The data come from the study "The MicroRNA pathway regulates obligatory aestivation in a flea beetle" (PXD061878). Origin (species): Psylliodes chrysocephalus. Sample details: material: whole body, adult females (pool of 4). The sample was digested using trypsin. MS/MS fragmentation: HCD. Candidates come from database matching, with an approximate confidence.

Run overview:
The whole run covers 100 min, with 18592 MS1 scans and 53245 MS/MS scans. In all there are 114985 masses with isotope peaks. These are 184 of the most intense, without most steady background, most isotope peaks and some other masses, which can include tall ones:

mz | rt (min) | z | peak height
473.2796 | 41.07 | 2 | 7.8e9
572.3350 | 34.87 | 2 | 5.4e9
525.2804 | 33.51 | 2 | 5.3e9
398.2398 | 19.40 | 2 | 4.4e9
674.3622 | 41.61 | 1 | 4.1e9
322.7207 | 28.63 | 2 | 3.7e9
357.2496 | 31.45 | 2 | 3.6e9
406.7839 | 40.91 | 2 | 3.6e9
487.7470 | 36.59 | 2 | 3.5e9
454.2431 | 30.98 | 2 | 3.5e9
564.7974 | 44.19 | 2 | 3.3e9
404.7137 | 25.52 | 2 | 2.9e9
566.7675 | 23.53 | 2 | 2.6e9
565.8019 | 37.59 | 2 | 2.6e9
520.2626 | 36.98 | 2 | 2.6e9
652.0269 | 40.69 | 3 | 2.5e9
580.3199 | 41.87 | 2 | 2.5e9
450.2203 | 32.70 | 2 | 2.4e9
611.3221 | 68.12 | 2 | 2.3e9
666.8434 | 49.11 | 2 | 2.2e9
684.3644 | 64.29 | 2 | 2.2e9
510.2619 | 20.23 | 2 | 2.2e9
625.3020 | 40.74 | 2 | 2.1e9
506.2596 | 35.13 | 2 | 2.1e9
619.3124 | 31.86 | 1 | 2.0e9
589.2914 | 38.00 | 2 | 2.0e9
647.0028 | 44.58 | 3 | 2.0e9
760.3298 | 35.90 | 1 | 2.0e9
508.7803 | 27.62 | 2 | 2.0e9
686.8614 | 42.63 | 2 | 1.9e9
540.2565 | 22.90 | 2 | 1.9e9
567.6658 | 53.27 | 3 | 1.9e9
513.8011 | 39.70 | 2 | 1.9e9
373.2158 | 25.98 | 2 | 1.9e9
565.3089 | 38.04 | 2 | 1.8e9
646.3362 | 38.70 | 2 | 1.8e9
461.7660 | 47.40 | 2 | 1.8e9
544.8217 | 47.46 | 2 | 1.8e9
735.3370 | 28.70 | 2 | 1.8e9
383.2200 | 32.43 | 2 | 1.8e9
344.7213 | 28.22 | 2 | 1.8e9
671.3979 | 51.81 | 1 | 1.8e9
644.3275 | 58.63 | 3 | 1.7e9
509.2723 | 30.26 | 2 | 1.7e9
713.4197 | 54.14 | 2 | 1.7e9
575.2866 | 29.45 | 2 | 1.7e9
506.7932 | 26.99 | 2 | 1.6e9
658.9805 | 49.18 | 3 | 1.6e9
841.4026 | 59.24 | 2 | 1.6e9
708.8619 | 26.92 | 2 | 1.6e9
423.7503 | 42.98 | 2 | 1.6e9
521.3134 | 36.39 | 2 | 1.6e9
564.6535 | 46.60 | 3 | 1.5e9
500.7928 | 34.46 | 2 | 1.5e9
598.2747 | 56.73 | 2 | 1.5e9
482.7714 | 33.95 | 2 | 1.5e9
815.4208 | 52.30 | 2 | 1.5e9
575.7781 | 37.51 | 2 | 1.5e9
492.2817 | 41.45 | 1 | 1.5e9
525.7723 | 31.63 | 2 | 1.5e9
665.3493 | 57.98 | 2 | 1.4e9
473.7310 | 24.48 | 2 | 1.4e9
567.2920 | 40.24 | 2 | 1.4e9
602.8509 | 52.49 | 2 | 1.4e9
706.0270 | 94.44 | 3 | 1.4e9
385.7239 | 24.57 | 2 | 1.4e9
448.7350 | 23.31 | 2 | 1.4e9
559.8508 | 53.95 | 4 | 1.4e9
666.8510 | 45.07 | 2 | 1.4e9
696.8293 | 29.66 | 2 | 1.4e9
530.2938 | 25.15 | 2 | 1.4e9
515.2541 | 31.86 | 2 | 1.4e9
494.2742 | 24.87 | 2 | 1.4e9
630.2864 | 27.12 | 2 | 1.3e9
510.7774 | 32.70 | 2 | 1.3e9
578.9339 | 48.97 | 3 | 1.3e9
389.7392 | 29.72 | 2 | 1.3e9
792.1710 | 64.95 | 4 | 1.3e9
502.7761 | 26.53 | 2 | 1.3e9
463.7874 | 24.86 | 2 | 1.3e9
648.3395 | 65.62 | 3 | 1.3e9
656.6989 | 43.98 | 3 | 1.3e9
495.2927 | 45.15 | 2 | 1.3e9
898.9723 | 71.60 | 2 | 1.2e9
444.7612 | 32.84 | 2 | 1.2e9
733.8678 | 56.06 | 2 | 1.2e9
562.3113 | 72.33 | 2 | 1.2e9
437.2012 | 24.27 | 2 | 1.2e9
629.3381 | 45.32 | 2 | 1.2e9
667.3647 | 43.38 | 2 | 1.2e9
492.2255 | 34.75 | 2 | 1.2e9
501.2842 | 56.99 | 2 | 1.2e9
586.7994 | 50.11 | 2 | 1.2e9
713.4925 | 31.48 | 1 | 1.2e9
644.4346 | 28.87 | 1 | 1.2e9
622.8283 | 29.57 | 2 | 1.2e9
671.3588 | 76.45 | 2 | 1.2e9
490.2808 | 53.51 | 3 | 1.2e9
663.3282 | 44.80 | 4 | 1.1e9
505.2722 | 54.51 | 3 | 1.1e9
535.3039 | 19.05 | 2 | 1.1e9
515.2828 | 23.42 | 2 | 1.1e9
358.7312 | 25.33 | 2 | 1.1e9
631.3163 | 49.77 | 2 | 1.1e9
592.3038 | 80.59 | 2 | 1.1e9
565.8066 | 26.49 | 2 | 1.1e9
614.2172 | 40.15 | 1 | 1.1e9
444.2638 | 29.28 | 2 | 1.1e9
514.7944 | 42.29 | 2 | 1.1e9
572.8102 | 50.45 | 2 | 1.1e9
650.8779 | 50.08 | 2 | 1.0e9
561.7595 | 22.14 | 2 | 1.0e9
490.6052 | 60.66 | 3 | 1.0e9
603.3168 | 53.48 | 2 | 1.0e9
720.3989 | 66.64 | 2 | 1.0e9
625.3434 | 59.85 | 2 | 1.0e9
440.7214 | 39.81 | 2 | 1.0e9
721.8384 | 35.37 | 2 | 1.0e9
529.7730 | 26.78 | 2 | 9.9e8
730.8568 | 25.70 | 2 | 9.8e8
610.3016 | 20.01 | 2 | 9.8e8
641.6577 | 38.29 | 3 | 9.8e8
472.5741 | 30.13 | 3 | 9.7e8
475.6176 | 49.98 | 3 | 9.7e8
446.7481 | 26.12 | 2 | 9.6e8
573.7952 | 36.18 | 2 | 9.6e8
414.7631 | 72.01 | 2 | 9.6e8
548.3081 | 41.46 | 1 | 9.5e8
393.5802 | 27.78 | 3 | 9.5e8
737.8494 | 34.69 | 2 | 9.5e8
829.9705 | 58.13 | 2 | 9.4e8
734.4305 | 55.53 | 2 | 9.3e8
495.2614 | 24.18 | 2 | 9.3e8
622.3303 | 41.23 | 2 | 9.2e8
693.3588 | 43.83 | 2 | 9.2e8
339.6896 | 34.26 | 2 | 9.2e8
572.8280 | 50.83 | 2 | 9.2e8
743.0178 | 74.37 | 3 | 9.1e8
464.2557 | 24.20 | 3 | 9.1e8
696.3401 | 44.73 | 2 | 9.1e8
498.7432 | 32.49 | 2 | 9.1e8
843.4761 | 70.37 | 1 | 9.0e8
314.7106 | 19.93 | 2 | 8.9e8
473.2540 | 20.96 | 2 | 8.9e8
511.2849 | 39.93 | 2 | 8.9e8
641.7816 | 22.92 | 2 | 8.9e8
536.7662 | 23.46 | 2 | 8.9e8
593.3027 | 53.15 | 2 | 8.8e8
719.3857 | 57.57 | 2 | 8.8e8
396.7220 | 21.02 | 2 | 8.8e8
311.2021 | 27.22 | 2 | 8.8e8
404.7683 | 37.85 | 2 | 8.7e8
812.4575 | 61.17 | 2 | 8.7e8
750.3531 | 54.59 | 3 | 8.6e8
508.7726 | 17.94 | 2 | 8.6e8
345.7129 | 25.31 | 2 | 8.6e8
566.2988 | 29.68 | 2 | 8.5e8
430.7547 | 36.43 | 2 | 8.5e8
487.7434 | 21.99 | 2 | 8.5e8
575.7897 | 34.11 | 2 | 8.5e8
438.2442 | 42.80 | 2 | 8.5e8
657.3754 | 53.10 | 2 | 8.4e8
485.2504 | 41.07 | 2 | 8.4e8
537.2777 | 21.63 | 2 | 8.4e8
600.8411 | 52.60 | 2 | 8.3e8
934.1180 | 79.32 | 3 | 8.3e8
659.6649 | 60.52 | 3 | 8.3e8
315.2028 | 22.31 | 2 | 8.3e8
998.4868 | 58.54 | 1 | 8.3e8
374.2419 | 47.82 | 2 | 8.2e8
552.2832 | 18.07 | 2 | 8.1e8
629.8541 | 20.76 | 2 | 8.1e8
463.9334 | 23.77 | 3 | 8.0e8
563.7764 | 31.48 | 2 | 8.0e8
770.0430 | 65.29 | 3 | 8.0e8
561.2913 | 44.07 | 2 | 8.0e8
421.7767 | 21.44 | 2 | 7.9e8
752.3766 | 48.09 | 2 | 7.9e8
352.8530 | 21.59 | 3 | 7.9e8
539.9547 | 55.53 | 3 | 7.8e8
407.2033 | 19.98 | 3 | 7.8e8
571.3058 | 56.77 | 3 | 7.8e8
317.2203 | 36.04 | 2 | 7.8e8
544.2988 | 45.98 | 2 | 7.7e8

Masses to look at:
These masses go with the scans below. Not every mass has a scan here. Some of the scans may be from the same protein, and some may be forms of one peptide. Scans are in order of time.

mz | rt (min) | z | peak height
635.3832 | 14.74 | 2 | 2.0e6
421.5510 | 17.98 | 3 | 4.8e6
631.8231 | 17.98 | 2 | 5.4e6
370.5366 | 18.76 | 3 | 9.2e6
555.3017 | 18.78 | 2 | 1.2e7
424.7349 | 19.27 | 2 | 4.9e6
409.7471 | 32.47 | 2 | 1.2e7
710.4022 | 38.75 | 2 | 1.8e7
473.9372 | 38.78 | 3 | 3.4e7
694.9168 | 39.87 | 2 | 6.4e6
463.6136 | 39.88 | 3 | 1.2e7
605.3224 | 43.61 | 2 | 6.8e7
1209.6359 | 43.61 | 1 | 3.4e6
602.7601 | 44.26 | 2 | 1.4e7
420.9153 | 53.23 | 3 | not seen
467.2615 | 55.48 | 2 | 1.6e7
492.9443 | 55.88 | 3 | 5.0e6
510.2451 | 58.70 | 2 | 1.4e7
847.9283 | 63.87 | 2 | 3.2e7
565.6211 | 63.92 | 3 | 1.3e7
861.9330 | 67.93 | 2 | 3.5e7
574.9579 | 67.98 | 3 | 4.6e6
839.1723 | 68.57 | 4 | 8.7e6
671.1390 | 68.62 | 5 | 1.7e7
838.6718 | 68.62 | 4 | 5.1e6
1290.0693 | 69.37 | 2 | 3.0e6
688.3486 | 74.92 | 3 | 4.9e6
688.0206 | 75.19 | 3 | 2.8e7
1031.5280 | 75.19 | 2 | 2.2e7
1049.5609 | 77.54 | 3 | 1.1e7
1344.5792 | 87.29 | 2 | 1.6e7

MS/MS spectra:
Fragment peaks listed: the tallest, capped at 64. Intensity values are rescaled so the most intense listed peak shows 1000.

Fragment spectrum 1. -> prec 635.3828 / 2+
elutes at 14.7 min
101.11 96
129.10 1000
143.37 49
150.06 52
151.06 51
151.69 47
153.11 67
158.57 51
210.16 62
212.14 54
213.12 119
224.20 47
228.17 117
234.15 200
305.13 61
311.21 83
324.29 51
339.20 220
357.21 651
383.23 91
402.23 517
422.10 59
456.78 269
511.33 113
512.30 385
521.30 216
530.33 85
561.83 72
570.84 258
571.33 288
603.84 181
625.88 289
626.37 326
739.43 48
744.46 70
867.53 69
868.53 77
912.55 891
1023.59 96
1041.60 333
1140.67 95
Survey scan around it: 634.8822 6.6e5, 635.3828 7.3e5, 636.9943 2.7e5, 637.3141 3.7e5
Peptide: KVEPATLKPASK isolated at M+1 (99%)
What each peak is: 234.15: y2, 402.23: y4, 530.33: y5, 744.46: y7, 912.55: y9, 456.78: y9++, 1041.60: y10, 521.30: y10++, 1140.67: y11, 570.84: y11++, 228.17: b2, 357.21: b3, 739.43: b7, 867.53: b8, 561.83: b11++, 129.10: y1-H2O, 1023.59: y10-H2O, 512.30: y10-H2O++, 210.16: b2-H2O, 339.20: b3-H2O, 101.11: a1, 625.88: p-H2O++, 626.37: p-NH3++, 383.23: PATL internal, 511.33: PATLK internal, 868.53: b8 iso1

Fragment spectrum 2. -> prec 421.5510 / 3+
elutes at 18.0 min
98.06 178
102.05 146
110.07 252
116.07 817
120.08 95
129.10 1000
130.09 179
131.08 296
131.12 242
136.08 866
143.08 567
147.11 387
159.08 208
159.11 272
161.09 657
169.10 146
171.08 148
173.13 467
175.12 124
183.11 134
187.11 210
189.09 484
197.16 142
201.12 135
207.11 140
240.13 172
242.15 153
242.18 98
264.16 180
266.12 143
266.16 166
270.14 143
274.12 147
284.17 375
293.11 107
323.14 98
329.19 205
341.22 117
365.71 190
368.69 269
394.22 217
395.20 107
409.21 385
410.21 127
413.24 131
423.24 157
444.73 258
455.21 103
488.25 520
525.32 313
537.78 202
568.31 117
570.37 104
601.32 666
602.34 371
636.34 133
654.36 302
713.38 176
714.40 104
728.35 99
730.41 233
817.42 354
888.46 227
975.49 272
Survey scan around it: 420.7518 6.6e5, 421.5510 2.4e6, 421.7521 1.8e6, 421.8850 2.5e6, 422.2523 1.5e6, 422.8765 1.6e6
Peptide: STVSAYELQHK (99%)
What each peak is: 147.11: y1, 284.17: y2, 525.32: y4, 654.36: y5, 817.42: y6, 409.21: y6++, 888.46: y7, 444.73: y7++, 975.49: y8, 488.25: y8++, 537.78: y9++, 189.09: b2, 129.10: y1-H2O, 130.09: y1-NH3, 266.16: y2-H2O, 394.22: y3-H2O, 395.20: y3-NH3, 636.34: y5-H2O, 171.08: b2-H2O, 270.14: b3-H2O, 161.09: a2, 102.05: imm E, 110.07: imm H, 136.08: imm Y

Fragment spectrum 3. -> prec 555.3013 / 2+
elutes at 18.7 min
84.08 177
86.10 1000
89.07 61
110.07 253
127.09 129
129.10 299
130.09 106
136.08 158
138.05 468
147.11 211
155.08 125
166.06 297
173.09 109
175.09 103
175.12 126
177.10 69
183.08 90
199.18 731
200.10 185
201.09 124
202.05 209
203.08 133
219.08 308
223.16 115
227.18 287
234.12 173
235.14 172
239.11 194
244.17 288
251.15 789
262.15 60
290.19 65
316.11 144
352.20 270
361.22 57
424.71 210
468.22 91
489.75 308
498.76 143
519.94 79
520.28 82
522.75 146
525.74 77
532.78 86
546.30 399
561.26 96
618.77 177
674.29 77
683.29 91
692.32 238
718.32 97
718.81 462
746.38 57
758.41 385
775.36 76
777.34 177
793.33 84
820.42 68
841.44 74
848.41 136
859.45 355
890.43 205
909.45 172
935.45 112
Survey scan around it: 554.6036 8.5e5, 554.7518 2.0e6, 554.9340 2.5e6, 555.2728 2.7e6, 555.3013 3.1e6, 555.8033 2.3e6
Peptide: IHTPDLGGTAK (90%)
What each peak is: 147.11: y1, 758.41: y8, 859.45: y9, 498.76: y10++, 251.15: b2, 352.20: b3, 129.10: y1-H2O, 130.09: y1-NH3, 841.44: y9-H2O, 489.75: y10-H2O++, 223.16: a2, 546.30: p-H2O++, 84.08: imm K-NH3, 86.10: imm L/I, 110.07: imm H

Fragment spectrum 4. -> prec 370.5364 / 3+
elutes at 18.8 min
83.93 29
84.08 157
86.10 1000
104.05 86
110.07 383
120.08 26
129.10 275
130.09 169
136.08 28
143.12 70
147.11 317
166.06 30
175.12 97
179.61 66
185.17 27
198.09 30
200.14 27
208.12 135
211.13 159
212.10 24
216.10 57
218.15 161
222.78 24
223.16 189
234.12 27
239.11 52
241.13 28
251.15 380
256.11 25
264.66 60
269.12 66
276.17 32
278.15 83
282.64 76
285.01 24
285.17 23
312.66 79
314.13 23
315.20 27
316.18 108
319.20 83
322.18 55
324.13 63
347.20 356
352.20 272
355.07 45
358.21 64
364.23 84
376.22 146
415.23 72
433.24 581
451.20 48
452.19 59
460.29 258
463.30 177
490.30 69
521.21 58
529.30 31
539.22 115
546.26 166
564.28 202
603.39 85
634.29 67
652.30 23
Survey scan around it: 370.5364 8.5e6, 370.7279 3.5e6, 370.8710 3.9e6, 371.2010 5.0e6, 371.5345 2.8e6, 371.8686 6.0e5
The same neutral mass as scan 3, at another charge and at about the same time. Shared peaks include scan 3's b2, b3 and y1.
Peptide: IHTPDLGGTAK (99%)
What each peak is: 147.11: y1, 218.15: y2, 319.20: y3, 376.22: y4, 433.24: y5, 251.15: b2, 352.20: b3, 564.28: b5, 282.64: b5++, 129.10: y1-H2O, 130.09: y1-NH3, 200.14: y2-H2O, 358.21: y4-H2O, 179.61: y4-H2O++, 415.23: y5-H2O, 208.12: y5-H2O++, 529.30: y6-NH3, 264.66: y6-H2O++, 223.16: a2, 198.09: GGT-H2O internal, 216.10: GGT internal, 239.11: HT internal, 314.13: TPD internal, 451.20: HTPD internal, 84.08: imm K-NH3, 86.10: imm L/I, 110.07: imm H

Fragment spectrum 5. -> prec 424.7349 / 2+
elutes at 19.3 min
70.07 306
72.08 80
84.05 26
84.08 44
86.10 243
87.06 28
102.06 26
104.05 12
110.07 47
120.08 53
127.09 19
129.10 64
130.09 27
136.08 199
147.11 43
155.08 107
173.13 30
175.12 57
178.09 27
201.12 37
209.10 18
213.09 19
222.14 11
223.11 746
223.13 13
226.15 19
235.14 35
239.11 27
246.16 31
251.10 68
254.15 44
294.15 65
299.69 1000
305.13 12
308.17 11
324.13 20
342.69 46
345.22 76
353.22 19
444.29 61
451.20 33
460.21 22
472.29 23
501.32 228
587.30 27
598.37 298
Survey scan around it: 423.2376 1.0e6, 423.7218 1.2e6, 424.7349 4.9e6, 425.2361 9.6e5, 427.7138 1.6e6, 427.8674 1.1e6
Peptide: SYPGVVAR (99%)
What each peak is: 175.12: y1, 246.16: y2, 345.22: y3, 444.29: y4, 501.32: y5, 598.37: y6, 299.69: y6++, 251.10: b2, 223.11: a2, 127.09: PG-CO internal, 155.08: PG internal, 254.15: PGV internal, 353.22: PGVV internal, 70.07: imm P, 72.08: imm V, 136.08: imm Y

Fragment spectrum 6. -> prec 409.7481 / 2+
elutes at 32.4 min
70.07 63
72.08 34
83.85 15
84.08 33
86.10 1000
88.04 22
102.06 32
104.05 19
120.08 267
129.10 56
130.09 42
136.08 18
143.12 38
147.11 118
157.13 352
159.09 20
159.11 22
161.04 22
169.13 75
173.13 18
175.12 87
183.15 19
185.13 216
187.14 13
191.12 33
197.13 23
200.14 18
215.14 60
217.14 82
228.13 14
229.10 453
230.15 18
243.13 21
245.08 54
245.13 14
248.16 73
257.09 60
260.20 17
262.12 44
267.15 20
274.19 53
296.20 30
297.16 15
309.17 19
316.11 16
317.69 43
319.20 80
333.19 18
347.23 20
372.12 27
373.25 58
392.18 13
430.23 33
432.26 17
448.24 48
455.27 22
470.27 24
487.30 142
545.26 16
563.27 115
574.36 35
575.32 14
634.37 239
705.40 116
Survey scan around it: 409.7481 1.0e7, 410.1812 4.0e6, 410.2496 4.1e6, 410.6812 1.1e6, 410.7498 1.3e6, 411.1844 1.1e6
Peptide: LAFNVVR (98%)
What each peak is: 175.12: y1, 274.19: y2, 373.25: y3, 487.30: y4, 634.37: y5, 317.69: y5++, 705.40: y6, 185.13: b2, 470.27: y4-NH3, 309.17: y5-NH3++, 157.13: a2, 262.12: FN internal, 72.08: imm V, 86.10: imm L/I, 120.08: imm F

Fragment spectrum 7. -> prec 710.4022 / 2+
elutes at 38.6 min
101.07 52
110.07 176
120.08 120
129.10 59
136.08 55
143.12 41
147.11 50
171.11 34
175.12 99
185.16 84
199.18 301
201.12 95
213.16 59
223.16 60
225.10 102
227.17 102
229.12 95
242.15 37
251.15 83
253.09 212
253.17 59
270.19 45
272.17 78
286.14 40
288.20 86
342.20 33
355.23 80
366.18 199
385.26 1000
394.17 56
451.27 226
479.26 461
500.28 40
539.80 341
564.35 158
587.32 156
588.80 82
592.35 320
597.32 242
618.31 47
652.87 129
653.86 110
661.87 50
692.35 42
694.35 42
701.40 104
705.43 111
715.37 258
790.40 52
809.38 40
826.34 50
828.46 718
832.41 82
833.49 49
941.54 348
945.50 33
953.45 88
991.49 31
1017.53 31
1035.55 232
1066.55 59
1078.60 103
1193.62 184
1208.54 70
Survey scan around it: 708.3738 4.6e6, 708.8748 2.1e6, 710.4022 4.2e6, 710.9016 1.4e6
Peptide: IIDHILQSDIRP (99%)
What each peak is: 272.17: y2, 385.26: y3, 500.28: y4, 587.32: y5, 715.37: y6, 828.46: y7, 941.54: y8, 1078.60: y9, 539.80: y9++, 1193.62: y10, 597.32: y10++, 653.86: y11++, 227.17: b2, 342.20: b3, 479.26: b4, 592.35: b5, 705.43: b6, 833.49: b7, 1035.55: b9, 652.87: b11++, 588.80: y10-NH3++, 1017.53: b9-H2O, 199.18: a2, 451.27: a4, 564.35: a5, 701.40: p-H2O++, 201.12: ID-CO internal, 223.16: HI-CO internal, 225.10: DH-CO internal, 229.12: ID internal, 242.15: LQ internal, 251.15: HI internal, 253.09: DH internal, 270.19: IR internal, 355.23: ILQ internal, 366.18: IDH internal, 101.07: imm Q, 110.07: imm H

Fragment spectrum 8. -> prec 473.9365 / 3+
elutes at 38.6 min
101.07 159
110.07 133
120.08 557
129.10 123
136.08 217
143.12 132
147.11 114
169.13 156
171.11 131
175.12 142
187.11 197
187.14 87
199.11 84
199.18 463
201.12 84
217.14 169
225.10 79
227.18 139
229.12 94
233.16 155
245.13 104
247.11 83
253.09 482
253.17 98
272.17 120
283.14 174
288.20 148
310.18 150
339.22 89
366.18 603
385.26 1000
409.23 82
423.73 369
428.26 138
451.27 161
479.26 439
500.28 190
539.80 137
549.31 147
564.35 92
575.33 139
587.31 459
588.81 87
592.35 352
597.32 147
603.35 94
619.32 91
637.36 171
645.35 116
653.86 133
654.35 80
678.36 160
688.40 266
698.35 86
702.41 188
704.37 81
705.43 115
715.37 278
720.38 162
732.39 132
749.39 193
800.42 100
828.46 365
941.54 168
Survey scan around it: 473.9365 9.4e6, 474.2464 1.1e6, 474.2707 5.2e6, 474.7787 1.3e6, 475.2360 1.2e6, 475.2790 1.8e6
The same neutral mass as scan 7, in a different charge state and at about the same time. Recurring here: scan 7's y4, y5, y6, y7, y8, y9++, y10++ and y11++.
Peptide: IIDHILQSDIRP (99%)
What each peak is: 272.17: y2, 385.26: y3, 500.28: y4, 587.31: y5, 715.37: y6, 828.46: y7, 941.54: y8, 539.80: y9++, 597.32: y10++, 653.86: y11++, 227.18: b2, 479.26: b4, 592.35: b5, 705.43: b6, 698.35: y6-NH3, 588.81: y10-NH3++, 645.35: y11-NH3++, 199.18: a2, 451.27: a4, 564.35: a5, 366.18: IDH internal, 101.07: imm Q, 110.07: imm H

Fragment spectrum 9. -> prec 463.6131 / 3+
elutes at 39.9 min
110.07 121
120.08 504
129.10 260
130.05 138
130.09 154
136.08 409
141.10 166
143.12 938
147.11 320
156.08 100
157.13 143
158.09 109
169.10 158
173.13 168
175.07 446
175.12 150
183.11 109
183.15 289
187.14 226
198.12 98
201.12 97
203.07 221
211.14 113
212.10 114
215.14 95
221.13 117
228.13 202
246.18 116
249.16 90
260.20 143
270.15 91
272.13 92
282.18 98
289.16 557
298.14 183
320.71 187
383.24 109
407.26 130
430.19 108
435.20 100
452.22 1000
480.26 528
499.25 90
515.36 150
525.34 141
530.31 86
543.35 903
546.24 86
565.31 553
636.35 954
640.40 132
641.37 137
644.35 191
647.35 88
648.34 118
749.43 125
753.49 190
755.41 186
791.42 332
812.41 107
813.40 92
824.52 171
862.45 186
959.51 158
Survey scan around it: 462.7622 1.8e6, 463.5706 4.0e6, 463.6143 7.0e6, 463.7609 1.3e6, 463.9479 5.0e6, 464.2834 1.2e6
Peptide: KITSIPIALYGGR (99%)
What each peak is: 175.12: y1, 289.16: y3, 452.22: y4, 565.31: y5, 636.35: y6, 749.43: y7, 543.35: b5, 640.40: b6, 320.71: b6++, 753.49: b7, 824.52: b8, 158.09: y1-NH3, 272.13: y3-NH3, 435.20: y4-NH3, 525.34: b5-H2O, 515.36: a5, 282.18: PIA internal, 136.08: imm Y

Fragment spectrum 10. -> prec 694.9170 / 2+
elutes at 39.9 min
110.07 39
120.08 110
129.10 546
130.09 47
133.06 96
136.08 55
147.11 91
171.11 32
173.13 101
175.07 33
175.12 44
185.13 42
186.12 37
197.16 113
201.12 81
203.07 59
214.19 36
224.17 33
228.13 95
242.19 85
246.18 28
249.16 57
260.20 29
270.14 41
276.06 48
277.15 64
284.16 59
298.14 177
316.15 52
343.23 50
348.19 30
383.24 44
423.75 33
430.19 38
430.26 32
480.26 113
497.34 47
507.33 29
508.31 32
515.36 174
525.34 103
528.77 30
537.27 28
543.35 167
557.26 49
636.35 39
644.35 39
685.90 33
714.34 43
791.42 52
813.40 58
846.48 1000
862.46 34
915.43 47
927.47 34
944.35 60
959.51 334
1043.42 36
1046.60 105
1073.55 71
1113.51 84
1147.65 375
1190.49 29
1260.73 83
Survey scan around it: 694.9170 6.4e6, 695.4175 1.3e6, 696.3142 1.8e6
The same neutral mass as scan 9, at another charge and at about the same time. Shared peaks include scan 9's b5, y1 and y6.
Peptide: KITSIPIALYGGR (99%)
What each peak is: 175.12: y1, 636.35: y6, 846.48: y8, 423.75: y8++, 1046.60: y10, 1147.65: y11, 1260.73: y12, 242.19: b2, 343.23: b3, 430.26: b4, 543.35: b5, 224.17: b2-H2O, 525.34: b5-H2O, 214.19: a2, 515.36: a5, 348.19: ALY internal, 136.08: imm Y

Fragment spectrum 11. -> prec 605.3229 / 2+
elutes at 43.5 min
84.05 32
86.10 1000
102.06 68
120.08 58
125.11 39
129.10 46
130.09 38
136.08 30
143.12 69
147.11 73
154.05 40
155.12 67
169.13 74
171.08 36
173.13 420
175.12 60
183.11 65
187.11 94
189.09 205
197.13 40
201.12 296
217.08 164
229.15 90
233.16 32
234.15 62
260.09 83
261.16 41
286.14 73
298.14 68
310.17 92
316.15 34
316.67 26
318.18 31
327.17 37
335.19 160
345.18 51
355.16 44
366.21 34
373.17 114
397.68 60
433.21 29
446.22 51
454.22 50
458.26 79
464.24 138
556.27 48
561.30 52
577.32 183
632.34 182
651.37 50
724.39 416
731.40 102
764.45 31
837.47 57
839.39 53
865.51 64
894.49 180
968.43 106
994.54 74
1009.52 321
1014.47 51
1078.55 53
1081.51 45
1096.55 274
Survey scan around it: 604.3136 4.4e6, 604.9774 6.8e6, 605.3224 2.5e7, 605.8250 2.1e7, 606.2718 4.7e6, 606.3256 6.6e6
Peptide: LSDGLFLETSK (99%)
What each peak is: 147.11: y1, 234.15: y2, 335.19: y3, 464.24: y4, 577.32: y5, 724.39: y6, 837.47: y7, 894.49: y8, 1009.52: y9, 1096.55: y10, 201.12: b2, 316.15: b3, 373.17: b4, 129.10: y1-H2O, 130.09: y1-NH3, 446.22: y4-H2O, 1078.55: y10-H2O, 183.11: b2-H2O, 298.14: b3-H2O, 355.16: b4-H2O, 173.13: a2, 345.18: a4, 171.08: TS-H2O internal, 189.09: TS internal, 233.16: LF-CO internal, 260.09: SDG internal, 261.16: LF internal, 286.14: DGL internal, 318.18: GLF internal, 433.21: DGLF internal, 84.05: imm E-H2O, 86.10: imm L/I, 102.06: imm E, 120.08: imm F

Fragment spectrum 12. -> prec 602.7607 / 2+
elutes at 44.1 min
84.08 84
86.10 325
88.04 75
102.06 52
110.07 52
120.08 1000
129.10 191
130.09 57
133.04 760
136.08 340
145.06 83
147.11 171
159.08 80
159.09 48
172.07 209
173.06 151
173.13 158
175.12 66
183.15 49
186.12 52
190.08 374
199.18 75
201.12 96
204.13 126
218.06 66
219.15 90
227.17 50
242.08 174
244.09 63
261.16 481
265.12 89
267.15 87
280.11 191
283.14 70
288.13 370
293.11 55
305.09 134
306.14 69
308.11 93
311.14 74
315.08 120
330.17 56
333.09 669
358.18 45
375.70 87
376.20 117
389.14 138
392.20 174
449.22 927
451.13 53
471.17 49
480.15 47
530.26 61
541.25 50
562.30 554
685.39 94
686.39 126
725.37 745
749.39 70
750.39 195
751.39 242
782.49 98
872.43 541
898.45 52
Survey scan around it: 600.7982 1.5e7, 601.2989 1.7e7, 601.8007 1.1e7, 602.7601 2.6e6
Peptide: DGC(cam)FYIGMGGK (99%)
What each peak is: 147.11: y1, 204.13: y2, 261.16: y3, 392.20: y4, 449.22: y5, 562.30: y6, 725.37: y7, 872.43: y8, 173.06: b2, 333.09: b3, 480.15: b4, 129.10: y1-H2O, 130.09: y1-NH3, 186.12: y2-H2O, 315.08: b3-H2O, 88.04: a1, 145.06: a2, 305.09: a3, 218.06: GC(cam) internal, 280.11: C(cam)F-CO internal, 283.14: FY-CO internal, 308.11: C(cam)F internal, 311.14: FY internal, 471.17: C(cam)FY internal, 84.08: imm K-NH3, 86.10: imm L/I, 120.08: imm F, 133.04: imm C(cam), 136.08: imm Y

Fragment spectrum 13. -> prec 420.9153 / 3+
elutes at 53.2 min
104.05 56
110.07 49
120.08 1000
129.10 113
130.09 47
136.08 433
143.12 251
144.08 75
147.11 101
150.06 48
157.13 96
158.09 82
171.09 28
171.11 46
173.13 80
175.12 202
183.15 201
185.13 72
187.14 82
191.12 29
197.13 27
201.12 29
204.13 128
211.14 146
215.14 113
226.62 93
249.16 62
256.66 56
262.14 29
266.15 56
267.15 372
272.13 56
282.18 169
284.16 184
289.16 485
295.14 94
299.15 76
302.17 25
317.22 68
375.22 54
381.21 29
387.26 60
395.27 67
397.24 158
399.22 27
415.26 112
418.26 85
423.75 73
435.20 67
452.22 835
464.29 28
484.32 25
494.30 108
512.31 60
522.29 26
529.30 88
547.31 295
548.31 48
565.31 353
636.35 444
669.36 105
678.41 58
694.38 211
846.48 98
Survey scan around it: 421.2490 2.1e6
Relative to scan 9, the neutral mass is about 128.09 Da lighter. Shared peaks include scan 9's y1, y3, y4, y5 and y6. Moved by the same mass: scan 9's b5 to 415.26 (b4 here), b6 to 512.31 (b5 here).
Peptide: ITSIPIALYGGR (99%)
What each peak is: 175.12: y1, 289.16: y3, 452.22: y4, 226.62: y4++, 565.31: y5, 636.35: y6, 375.22: y7++, 846.48: y8, 423.75: y8++, 215.14: b2, 302.17: b3, 415.26: b4, 512.31: b5, 158.09: y1-NH3, 272.13: y3-NH3, 435.20: y4-NH3, 197.13: b2-H2O, 284.16: b3-H2O, 397.24: b4-H2O, 494.30: b5-H2O, 678.41: b7-H2O, 187.14: a2, 387.26: a4, 484.32: a5, 157.13: IA-CO internal, 173.13: SI-CO internal, 183.15: IP-CO internal, 185.13: IA internal, 201.12: SI internal, 211.14: IP internal, 282.18: PIA internal, 395.27: IPIA internal, 399.22: TSIP internal, 136.08: imm Y

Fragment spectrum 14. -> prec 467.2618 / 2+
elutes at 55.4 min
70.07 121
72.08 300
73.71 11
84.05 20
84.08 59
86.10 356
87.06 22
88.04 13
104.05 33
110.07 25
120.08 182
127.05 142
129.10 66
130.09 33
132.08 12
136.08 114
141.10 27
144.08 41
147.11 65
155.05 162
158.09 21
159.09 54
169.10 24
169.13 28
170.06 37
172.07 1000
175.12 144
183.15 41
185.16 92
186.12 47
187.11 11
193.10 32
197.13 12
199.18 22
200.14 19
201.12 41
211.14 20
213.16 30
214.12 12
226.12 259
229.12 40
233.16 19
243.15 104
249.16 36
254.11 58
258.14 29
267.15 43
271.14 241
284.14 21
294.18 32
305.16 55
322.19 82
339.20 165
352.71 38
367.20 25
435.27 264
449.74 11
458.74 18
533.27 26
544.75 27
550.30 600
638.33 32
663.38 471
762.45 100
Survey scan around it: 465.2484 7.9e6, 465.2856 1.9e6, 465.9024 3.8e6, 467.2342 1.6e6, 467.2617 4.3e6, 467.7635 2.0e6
Peptide: GNVLDLFR (99%)
What each peak is: 175.12: y1, 322.19: y2, 435.27: y3, 550.30: y4, 663.38: y5, 762.45: y6, 172.07: b2, 271.14: b3, 158.09: y1-NH3, 305.16: y2-NH3, 533.27: y4-NH3, 155.05: b2-NH3, 254.11: b3-NH3, 367.20: b4-NH3, 144.08: a2, 243.15: a3, 185.16: VL-CO internal, 186.12: NV-CO internal, 201.12: LD-CO internal, 213.16: VL internal, 214.12: NV internal, 229.12: LD internal, 72.08: imm V, 86.10: imm L/I, 87.06: imm N, 88.04: imm D, 120.08: imm F

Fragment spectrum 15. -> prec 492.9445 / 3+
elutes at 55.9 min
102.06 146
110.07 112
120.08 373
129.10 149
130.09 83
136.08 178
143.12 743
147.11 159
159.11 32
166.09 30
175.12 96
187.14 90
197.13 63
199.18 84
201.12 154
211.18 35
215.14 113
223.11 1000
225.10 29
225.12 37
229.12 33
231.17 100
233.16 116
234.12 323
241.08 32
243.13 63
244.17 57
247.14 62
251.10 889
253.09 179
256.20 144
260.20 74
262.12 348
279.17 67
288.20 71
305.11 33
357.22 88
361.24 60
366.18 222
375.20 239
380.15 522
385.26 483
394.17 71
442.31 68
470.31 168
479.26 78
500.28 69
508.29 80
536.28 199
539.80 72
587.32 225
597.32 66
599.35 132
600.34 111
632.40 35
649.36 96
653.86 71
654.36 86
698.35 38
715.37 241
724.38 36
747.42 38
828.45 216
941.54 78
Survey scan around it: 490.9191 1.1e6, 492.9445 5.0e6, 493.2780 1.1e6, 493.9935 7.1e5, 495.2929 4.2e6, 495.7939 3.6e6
Relative to scan 7, the neutral mass is about 57.02 Da heavier. The peaks in common include that scan's y4, y5, y6, y7, y8, y9++, y10++ and y11++. Moved by the same mass: scan 7's b4 to 536.28, b5 to 649.36.
Peptide: (cam)-IIDHILQSDIRP (90%)
What each peak is: 385.26: y3, 500.28: y4, 587.32: y5, 715.37: y6, 828.45: y7, 941.54: y8, 539.80: y9++, 597.32: y10++, 653.86: y11++, 536.28: b4, 649.36: b5, 698.35: y6-NH3, 143.12: a1, 256.20: a2, 508.29: a4, 366.18: IDH internal, 479.26: IDHI internal, 110.07: imm H, 654.36: y11++ iso1

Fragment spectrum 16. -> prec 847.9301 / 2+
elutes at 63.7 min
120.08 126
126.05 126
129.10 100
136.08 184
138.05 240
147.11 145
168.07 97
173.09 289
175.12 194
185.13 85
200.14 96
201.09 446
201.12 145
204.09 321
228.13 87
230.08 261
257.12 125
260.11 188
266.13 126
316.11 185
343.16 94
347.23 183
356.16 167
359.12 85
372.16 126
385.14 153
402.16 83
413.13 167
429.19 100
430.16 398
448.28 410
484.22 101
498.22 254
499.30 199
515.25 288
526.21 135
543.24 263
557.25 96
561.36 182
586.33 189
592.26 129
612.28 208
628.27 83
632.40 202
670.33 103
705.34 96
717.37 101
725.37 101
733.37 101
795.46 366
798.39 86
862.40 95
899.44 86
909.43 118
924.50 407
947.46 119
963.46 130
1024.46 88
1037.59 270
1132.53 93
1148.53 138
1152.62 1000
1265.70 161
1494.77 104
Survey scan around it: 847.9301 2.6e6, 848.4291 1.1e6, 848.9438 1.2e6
Peptide: AEDNIDLEYAITSIK (99%)
What each peak is: 147.11: y1, 347.23: y3, 448.28: y4, 561.36: y5, 632.40: y6, 795.46: y7, 924.50: y8, 1037.59: y9, 1152.62: y10, 1265.70: y11, 1494.77: y13, 201.09: b2, 316.11: b3, 430.16: b4, 543.24: b5, 129.10: y1-H2O, 413.13: b4-NH3, 526.21: b5-NH3, 173.09: a2, 402.16: a4, 515.25: a5, 185.13: AI internal, 200.14: NI-CO internal, 201.12: SI internal, 228.13: NI internal, 230.08: DN internal, 343.16: DNI internal, 359.12: EDN internal, 136.08: imm Y

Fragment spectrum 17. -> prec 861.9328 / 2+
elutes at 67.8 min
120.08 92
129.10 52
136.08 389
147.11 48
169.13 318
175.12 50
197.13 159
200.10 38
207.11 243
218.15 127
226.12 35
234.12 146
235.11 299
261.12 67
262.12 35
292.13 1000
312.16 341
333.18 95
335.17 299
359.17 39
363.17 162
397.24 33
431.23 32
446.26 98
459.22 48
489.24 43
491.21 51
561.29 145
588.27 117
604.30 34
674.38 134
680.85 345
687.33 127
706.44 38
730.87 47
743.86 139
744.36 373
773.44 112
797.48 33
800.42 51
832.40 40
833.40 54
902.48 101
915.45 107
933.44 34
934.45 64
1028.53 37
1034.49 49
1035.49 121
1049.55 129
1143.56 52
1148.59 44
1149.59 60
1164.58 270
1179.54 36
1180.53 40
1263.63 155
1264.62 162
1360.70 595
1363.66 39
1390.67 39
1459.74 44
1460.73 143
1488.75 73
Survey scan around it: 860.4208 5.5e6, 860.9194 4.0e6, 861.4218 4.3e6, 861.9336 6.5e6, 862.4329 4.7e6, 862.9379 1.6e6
Peptide: YAGAPVDFEVIDIDAK (99%)
What each peak is: 147.11: y1, 218.15: y2, 333.18: y3, 446.26: y4, 561.29: y5, 674.38: y6, 773.44: y7, 902.48: y8, 1049.55: y9, 1164.58: y10, 1360.70: y12, 680.85: y12++, 1488.75: y14, 235.11: b2, 292.13: b3, 363.17: b4, 129.10: y1-H2O, 207.11: a2, 335.17: a4, 169.13: PV-CO internal, 197.13: PV internal, 200.10: AGA internal, 226.12: GAP internal, 312.16: PVD internal, 459.22: PVDF internal, 491.21: VDFE internal, 588.27: PVDFE internal, 687.33: PVDFEV internal, 120.08: imm F, 136.08: imm Y
Another precursor seems to contribute: NFPVDITTSPYFYR [z=2] - 175.12: y1, 262.12: b2, 359.17: b3, 832.40: y6, 933.44: y7, 1034.49: y8

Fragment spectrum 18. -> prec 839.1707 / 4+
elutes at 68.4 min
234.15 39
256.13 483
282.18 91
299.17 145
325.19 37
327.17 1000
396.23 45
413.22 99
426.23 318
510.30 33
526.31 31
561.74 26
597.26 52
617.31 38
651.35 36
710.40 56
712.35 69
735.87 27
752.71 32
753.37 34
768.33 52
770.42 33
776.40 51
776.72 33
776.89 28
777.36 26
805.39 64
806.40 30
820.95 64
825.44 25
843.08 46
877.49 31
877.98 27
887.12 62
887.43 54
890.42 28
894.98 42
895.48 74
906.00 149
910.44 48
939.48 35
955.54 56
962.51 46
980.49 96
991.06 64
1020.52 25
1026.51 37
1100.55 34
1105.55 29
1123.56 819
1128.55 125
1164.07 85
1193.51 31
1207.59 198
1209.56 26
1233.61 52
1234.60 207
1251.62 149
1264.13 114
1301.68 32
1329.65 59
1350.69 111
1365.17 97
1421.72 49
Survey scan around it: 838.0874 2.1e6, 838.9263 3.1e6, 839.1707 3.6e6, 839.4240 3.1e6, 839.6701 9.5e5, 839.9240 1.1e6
Peptide: NIANPIAMLSAGC(cam)DMLQHLGHQQHANLIQR isolated at M+2 (90%)
What each peak is: 1301.68: y11, 651.35: y11++, 776.40: y13++, 962.51: y16++, 1128.55: y19++, 752.71: y19+++, 1164.07: y20++, 1207.59: y21++, 805.39: y21+++, 1264.13: y22++, 843.08: y22+++, 1329.65: y23++, 1365.17: y24++, 910.44: y24+++, 1421.72: y25++, 980.49: y26+++, 299.17: b3, 413.22: b4, 825.44: b8, 282.18: PIA internal, 325.19: NPI internal, 526.31: PIAML internal

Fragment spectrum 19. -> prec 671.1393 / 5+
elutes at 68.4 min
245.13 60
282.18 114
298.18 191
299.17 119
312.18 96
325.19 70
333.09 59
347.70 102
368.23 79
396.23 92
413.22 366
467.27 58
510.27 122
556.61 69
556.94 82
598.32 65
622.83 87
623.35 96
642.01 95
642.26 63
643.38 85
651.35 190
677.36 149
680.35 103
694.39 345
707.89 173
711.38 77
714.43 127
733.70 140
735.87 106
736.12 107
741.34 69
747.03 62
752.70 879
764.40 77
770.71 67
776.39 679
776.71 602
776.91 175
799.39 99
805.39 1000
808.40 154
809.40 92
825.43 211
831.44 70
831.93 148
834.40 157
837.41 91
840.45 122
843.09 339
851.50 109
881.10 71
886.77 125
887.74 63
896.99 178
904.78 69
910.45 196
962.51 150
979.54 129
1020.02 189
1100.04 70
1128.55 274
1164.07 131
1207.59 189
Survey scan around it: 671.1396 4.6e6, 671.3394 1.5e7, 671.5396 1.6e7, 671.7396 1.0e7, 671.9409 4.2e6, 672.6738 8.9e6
Peptide: NIANPIAMLSAGC(cam)DMLQHLGHQQHANLIQR (99%)
What each peak is: 643.38: y5, 714.43: y6, 851.50: y7, 979.54: y8, 622.83: y10++, 651.35: y11++, 707.89: y12++, 840.45: y14++, 896.99: y15++, 962.51: y16++, 642.01: y16+++, 1020.02: y17++, 680.35: y17+++, 1100.04: y18++, 733.70: y18+++, 1128.55: y19++, 752.70: y19+++, 1164.07: y20++, 1207.59: y21++, 805.39: y21+++, 843.09: y22+++, 886.77: y23+++, 910.45: y24+++, 299.17: b3, 413.22: b4, 510.27: b5, 623.35: b6, 694.39: b7, 825.43: b8, 834.40: b23+++, 831.93: y14-NH3++, 677.36: b7-NH3, 808.40: b8-NH3, 245.13: ML internal, 282.18: PIA internal, 325.19: NPI internal, 333.09: GC(cam)D internal

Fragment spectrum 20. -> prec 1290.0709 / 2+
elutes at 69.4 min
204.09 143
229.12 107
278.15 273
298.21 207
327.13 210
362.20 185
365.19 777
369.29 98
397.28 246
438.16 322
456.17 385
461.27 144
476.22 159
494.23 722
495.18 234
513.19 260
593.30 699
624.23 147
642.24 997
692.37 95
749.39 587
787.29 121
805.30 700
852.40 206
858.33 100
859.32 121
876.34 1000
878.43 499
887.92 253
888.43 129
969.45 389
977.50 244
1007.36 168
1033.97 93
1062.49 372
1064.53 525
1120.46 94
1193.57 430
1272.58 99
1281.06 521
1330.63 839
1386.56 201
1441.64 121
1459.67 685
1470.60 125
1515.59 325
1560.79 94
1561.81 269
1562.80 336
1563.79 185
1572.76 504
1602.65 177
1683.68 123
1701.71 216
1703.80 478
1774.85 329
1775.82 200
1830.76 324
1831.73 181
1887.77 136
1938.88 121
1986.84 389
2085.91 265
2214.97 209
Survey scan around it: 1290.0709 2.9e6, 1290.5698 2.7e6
Peptide: (pyro)-QNTEGEYAMLEHESVEGVVESMK (99%)
What each peak is: 278.15: y2, 365.19: y3, 494.23: y4, 593.30: y5, 692.37: y6, 749.39: y7, 878.43: y8, 977.50: y9, 1064.53: y10, 1193.57: y11, 1330.63: y12, 1459.67: y13, 1572.76: y14, 1703.80: y15, 852.40: y15++, 1774.85: y16, 887.92: y16++, 969.45: y17++, 1033.97: y18++, 1062.49: y19++, 327.13: b3, 456.17: b4, 513.19: b5, 642.24: b6, 805.30: b7, 876.34: b8, 1120.46: b10, 1386.56: b12, 1515.59: b13, 1602.65: b14, 1701.71: b15, 1830.76: b16, 1887.77: b17, 1986.84: b18, 2085.91: b19, 2214.97: b20, 476.22: y4-H2O, 438.16: b4-H2O, 624.23: b6-H2O, 787.29: b7-H2O, 858.33: b8-H2O, 859.32: b8-NH3, 1683.68: b15-H2O, 1281.06: p-H2O++, 229.12: VE internal

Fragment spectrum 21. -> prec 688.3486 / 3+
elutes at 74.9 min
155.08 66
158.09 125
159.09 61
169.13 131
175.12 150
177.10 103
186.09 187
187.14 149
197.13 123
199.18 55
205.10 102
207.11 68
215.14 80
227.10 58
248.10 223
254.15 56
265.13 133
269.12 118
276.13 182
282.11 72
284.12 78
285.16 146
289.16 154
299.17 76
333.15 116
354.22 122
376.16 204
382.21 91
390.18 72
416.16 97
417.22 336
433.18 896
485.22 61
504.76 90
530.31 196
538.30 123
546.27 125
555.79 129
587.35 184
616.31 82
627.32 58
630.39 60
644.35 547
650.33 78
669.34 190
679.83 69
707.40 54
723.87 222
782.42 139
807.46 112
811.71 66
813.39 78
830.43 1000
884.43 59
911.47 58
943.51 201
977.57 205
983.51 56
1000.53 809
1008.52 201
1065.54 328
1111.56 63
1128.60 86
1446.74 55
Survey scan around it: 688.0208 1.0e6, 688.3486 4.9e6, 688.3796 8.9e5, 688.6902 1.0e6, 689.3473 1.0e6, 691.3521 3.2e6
Peptide: NAVSMLPGGGIGPELMTYVR isolated at M+1 (90%)
What each peak is: 175.12: y1, 538.30: y4, 669.34: y5, 782.42: y6, 911.47: y7, 1008.52: y8, 504.76: y8++, 1065.54: y9, 1446.74: y14, 723.87: y14++, 186.09: b2, 285.16: b3, 616.31: b6, 884.43: b10, 485.22: b5-H2O, 158.09: a2, 269.12: PGGG internal, 284.12: GPE internal, 382.21: PGGGI internal

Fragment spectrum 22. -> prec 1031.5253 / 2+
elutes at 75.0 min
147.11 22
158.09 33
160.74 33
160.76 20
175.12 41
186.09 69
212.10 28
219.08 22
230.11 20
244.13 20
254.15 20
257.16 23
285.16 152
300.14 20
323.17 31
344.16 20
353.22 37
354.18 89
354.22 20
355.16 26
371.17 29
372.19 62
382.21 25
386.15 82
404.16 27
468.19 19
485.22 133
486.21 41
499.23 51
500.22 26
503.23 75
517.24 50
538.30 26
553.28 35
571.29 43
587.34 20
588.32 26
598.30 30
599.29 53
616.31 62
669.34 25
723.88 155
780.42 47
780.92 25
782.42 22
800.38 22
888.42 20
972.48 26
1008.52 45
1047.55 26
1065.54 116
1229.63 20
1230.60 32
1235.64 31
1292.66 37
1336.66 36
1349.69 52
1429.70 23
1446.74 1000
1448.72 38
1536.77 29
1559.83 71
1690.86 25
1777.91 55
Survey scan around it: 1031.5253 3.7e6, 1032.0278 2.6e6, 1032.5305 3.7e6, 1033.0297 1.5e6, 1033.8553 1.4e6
Peptide: NAVSMLPGGGIGPELMTYVR (99%)
What each peak is: 175.12: y1, 538.30: y4, 669.34: y5, 782.42: y6, 1008.52: y8, 1065.54: y9, 1235.64: y11, 1292.66: y12, 1349.69: y13, 1446.74: y14, 723.88: y14++, 1559.83: y15, 780.42: y15++, 1690.86: y16, 1777.91: y17, 186.09: b2, 285.16: b3, 372.19: b4, 503.23: b5, 616.31: b6, 354.18: b4-H2O, 355.16: b4-NH3, 485.22: b5-H2O, 486.21: b5-NH3, 598.30: b6-H2O, 599.29: b6-NH3, 158.09: a2, 257.16: a3, 588.32: a6, 212.10: PGG internal, 219.08: SM internal, 382.21: PGGGI internal

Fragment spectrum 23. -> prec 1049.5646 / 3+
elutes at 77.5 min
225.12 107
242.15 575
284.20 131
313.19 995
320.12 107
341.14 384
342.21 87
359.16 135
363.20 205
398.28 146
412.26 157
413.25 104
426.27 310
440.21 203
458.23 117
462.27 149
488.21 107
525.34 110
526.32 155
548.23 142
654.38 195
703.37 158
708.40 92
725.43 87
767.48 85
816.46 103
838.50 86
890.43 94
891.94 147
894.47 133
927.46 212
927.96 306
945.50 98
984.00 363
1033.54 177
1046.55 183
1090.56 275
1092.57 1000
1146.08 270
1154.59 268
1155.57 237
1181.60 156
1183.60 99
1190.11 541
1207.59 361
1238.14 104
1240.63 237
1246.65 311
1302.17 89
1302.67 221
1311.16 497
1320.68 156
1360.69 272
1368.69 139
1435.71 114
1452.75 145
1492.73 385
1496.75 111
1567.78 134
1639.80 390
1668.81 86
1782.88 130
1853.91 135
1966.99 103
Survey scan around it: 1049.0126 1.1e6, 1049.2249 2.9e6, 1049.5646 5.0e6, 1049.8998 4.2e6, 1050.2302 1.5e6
Peptide: none found

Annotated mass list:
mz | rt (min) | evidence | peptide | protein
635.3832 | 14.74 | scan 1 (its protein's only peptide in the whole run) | KVEPATLKPASK isolated at M+1 | Thioredoxin domain-containing protein (A0A9P0DB43) (rests on one peptide)
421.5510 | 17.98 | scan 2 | STVSAYELQHK | Isopropylmalate dehydrogenase-like domain-containing protein (A0A9P0CR28)
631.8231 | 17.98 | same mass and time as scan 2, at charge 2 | STVSAYELQHK | Isopropylmalate dehydrogenase-like domain-containing protein (A0A9P0CR28)
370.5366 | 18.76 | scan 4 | IHTPDLGGTAK | Isopropylmalate dehydrogenase-like domain-containing protein (A0A9P0CR28)
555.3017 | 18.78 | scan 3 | IHTPDLGGTAK | Isopropylmalate dehydrogenase-like domain-containing protein (A0A9P0CR28)
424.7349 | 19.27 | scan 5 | SYPGVVAR | Isopropylmalate dehydrogenase-like domain-containing protein (A0A9P0CR28)
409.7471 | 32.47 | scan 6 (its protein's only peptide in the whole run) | LAFNVVR | Transaldolase (A0A9P0G939) (rests on one peptide)
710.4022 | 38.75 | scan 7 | IIDHILQSDIRP | Isopropylmalate dehydrogenase-like domain-containing protein (A0A9P0CR28)
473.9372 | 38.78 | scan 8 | IIDHILQSDIRP | Isopropylmalate dehydrogenase-like domain-containing protein (A0A9P0CR28)
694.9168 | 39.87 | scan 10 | KITSIPIALYGGR | Isopropylmalate dehydrogenase-like domain-containing protein (A0A9P0CR28)
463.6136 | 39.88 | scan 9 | KITSIPIALYGGR | Isopropylmalate dehydrogenase-like domain-containing protein (A0A9P0CR28)
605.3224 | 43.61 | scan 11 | LSDGLFLETSK | Isopropylmalate dehydrogenase-like domain-containing protein (A0A9P0CR28)
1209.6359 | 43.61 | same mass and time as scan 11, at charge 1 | LSDGLFLETSK | Isopropylmalate dehydrogenase-like domain-containing protein (A0A9P0CR28)
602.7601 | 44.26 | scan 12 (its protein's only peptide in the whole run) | DGC(cam)FYIGMGGK | Thioredoxin domain-containing protein (A0A9P0DB43) (rests on one peptide)
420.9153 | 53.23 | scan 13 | ITSIPIALYGGR | Isopropylmalate dehydrogenase-like domain-containing protein (A0A9P0CR28)
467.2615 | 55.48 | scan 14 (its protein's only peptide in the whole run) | GNVLDLFR | Major facilitator superfamily (MFS) profile domain-containing protein (A0A9P0D7B3) (rests on one peptide)
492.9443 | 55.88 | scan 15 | (cam)-IIDHILQSDIRP | Isopropylmalate dehydrogenase-like domain-containing protein (A0A9P0CR28)
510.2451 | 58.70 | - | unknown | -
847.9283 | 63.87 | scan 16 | AEDNIDLEYAITSIK | Isopropylmalate dehydrogenase-like domain-containing protein (A0A9P0CR28)
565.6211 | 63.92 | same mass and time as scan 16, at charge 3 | AEDNIDLEYAITSIK | Isopropylmalate dehydrogenase-like domain-containing protein (A0A9P0CR28)
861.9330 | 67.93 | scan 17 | YAGAPVDFEVIDIDAK | Isopropylmalate dehydrogenase-like domain-containing protein (A0A9P0CR28)
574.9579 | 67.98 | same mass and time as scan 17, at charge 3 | YAGAPVDFEVIDIDAK | Isopropylmalate dehydrogenase-like domain-containing protein (A0A9P0CR28)
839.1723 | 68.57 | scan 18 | NIANPIAMLSAGC(cam)DMLQHLGHQQHANLIQR isolated at M+2 | Isopropylmalate dehydrogenase-like domain-containing protein (A0A9P0CR28)
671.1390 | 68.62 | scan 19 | NIANPIAMLSAGC(cam)DMLQHLGHQQHANLIQR | Isopropylmalate dehydrogenase-like domain-containing protein (A0A9P0CR28)
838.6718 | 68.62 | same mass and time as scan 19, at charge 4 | NIANPIAMLSAGC(cam)DMLQHLGHQQHANLIQR | Isopropylmalate dehydrogenase-like domain-containing protein (A0A9P0CR28)
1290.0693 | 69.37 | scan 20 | (pyro)-QNTEGEYAMLEHESVEGVVESMK | Isopropylmalate dehydrogenase-like domain-containing protein (A0A9P0CR28)
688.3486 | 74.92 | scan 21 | NAVSMLPGGGIGPELMTYVR isolated at M+1 | Isopropylmalate dehydrogenase-like domain-containing protein (A0A9P0CR28)
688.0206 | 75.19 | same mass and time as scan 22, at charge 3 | NAVSMLPGGGIGPELMTYVR | Isopropylmalate dehydrogenase-like domain-containing protein (A0A9P0CR28)
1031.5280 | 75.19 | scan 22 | NAVSMLPGGGIGPELMTYVR | Isopropylmalate dehydrogenase-like domain-containing protein (A0A9P0CR28)
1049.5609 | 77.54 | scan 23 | unknown | -
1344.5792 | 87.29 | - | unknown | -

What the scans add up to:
- Scans 1 and 12: 2 peptides of Thioredoxin domain-containing protein (PSYICH_LOCUS13822, A0A9P0DB43). These scans cover residues 1068-1078 and 1127-1138 of its 1175 residues.
- Scans 2, 3, 4, 5, 7, 8, 9, 10, 11, 13, 15, 16, 17, 18, 19, 20, 21 and 22: 12 peptides of Isopropylmalate dehydrogenase-like domain-containing protein (PSYICH_LOCUS4458, A0A9P0CR28). These scans cover residues 22-32, 38-70, 75-105, 146-153, 164-186, 223-233, 317-346, 357-367 and 375-386 of its 386 residues.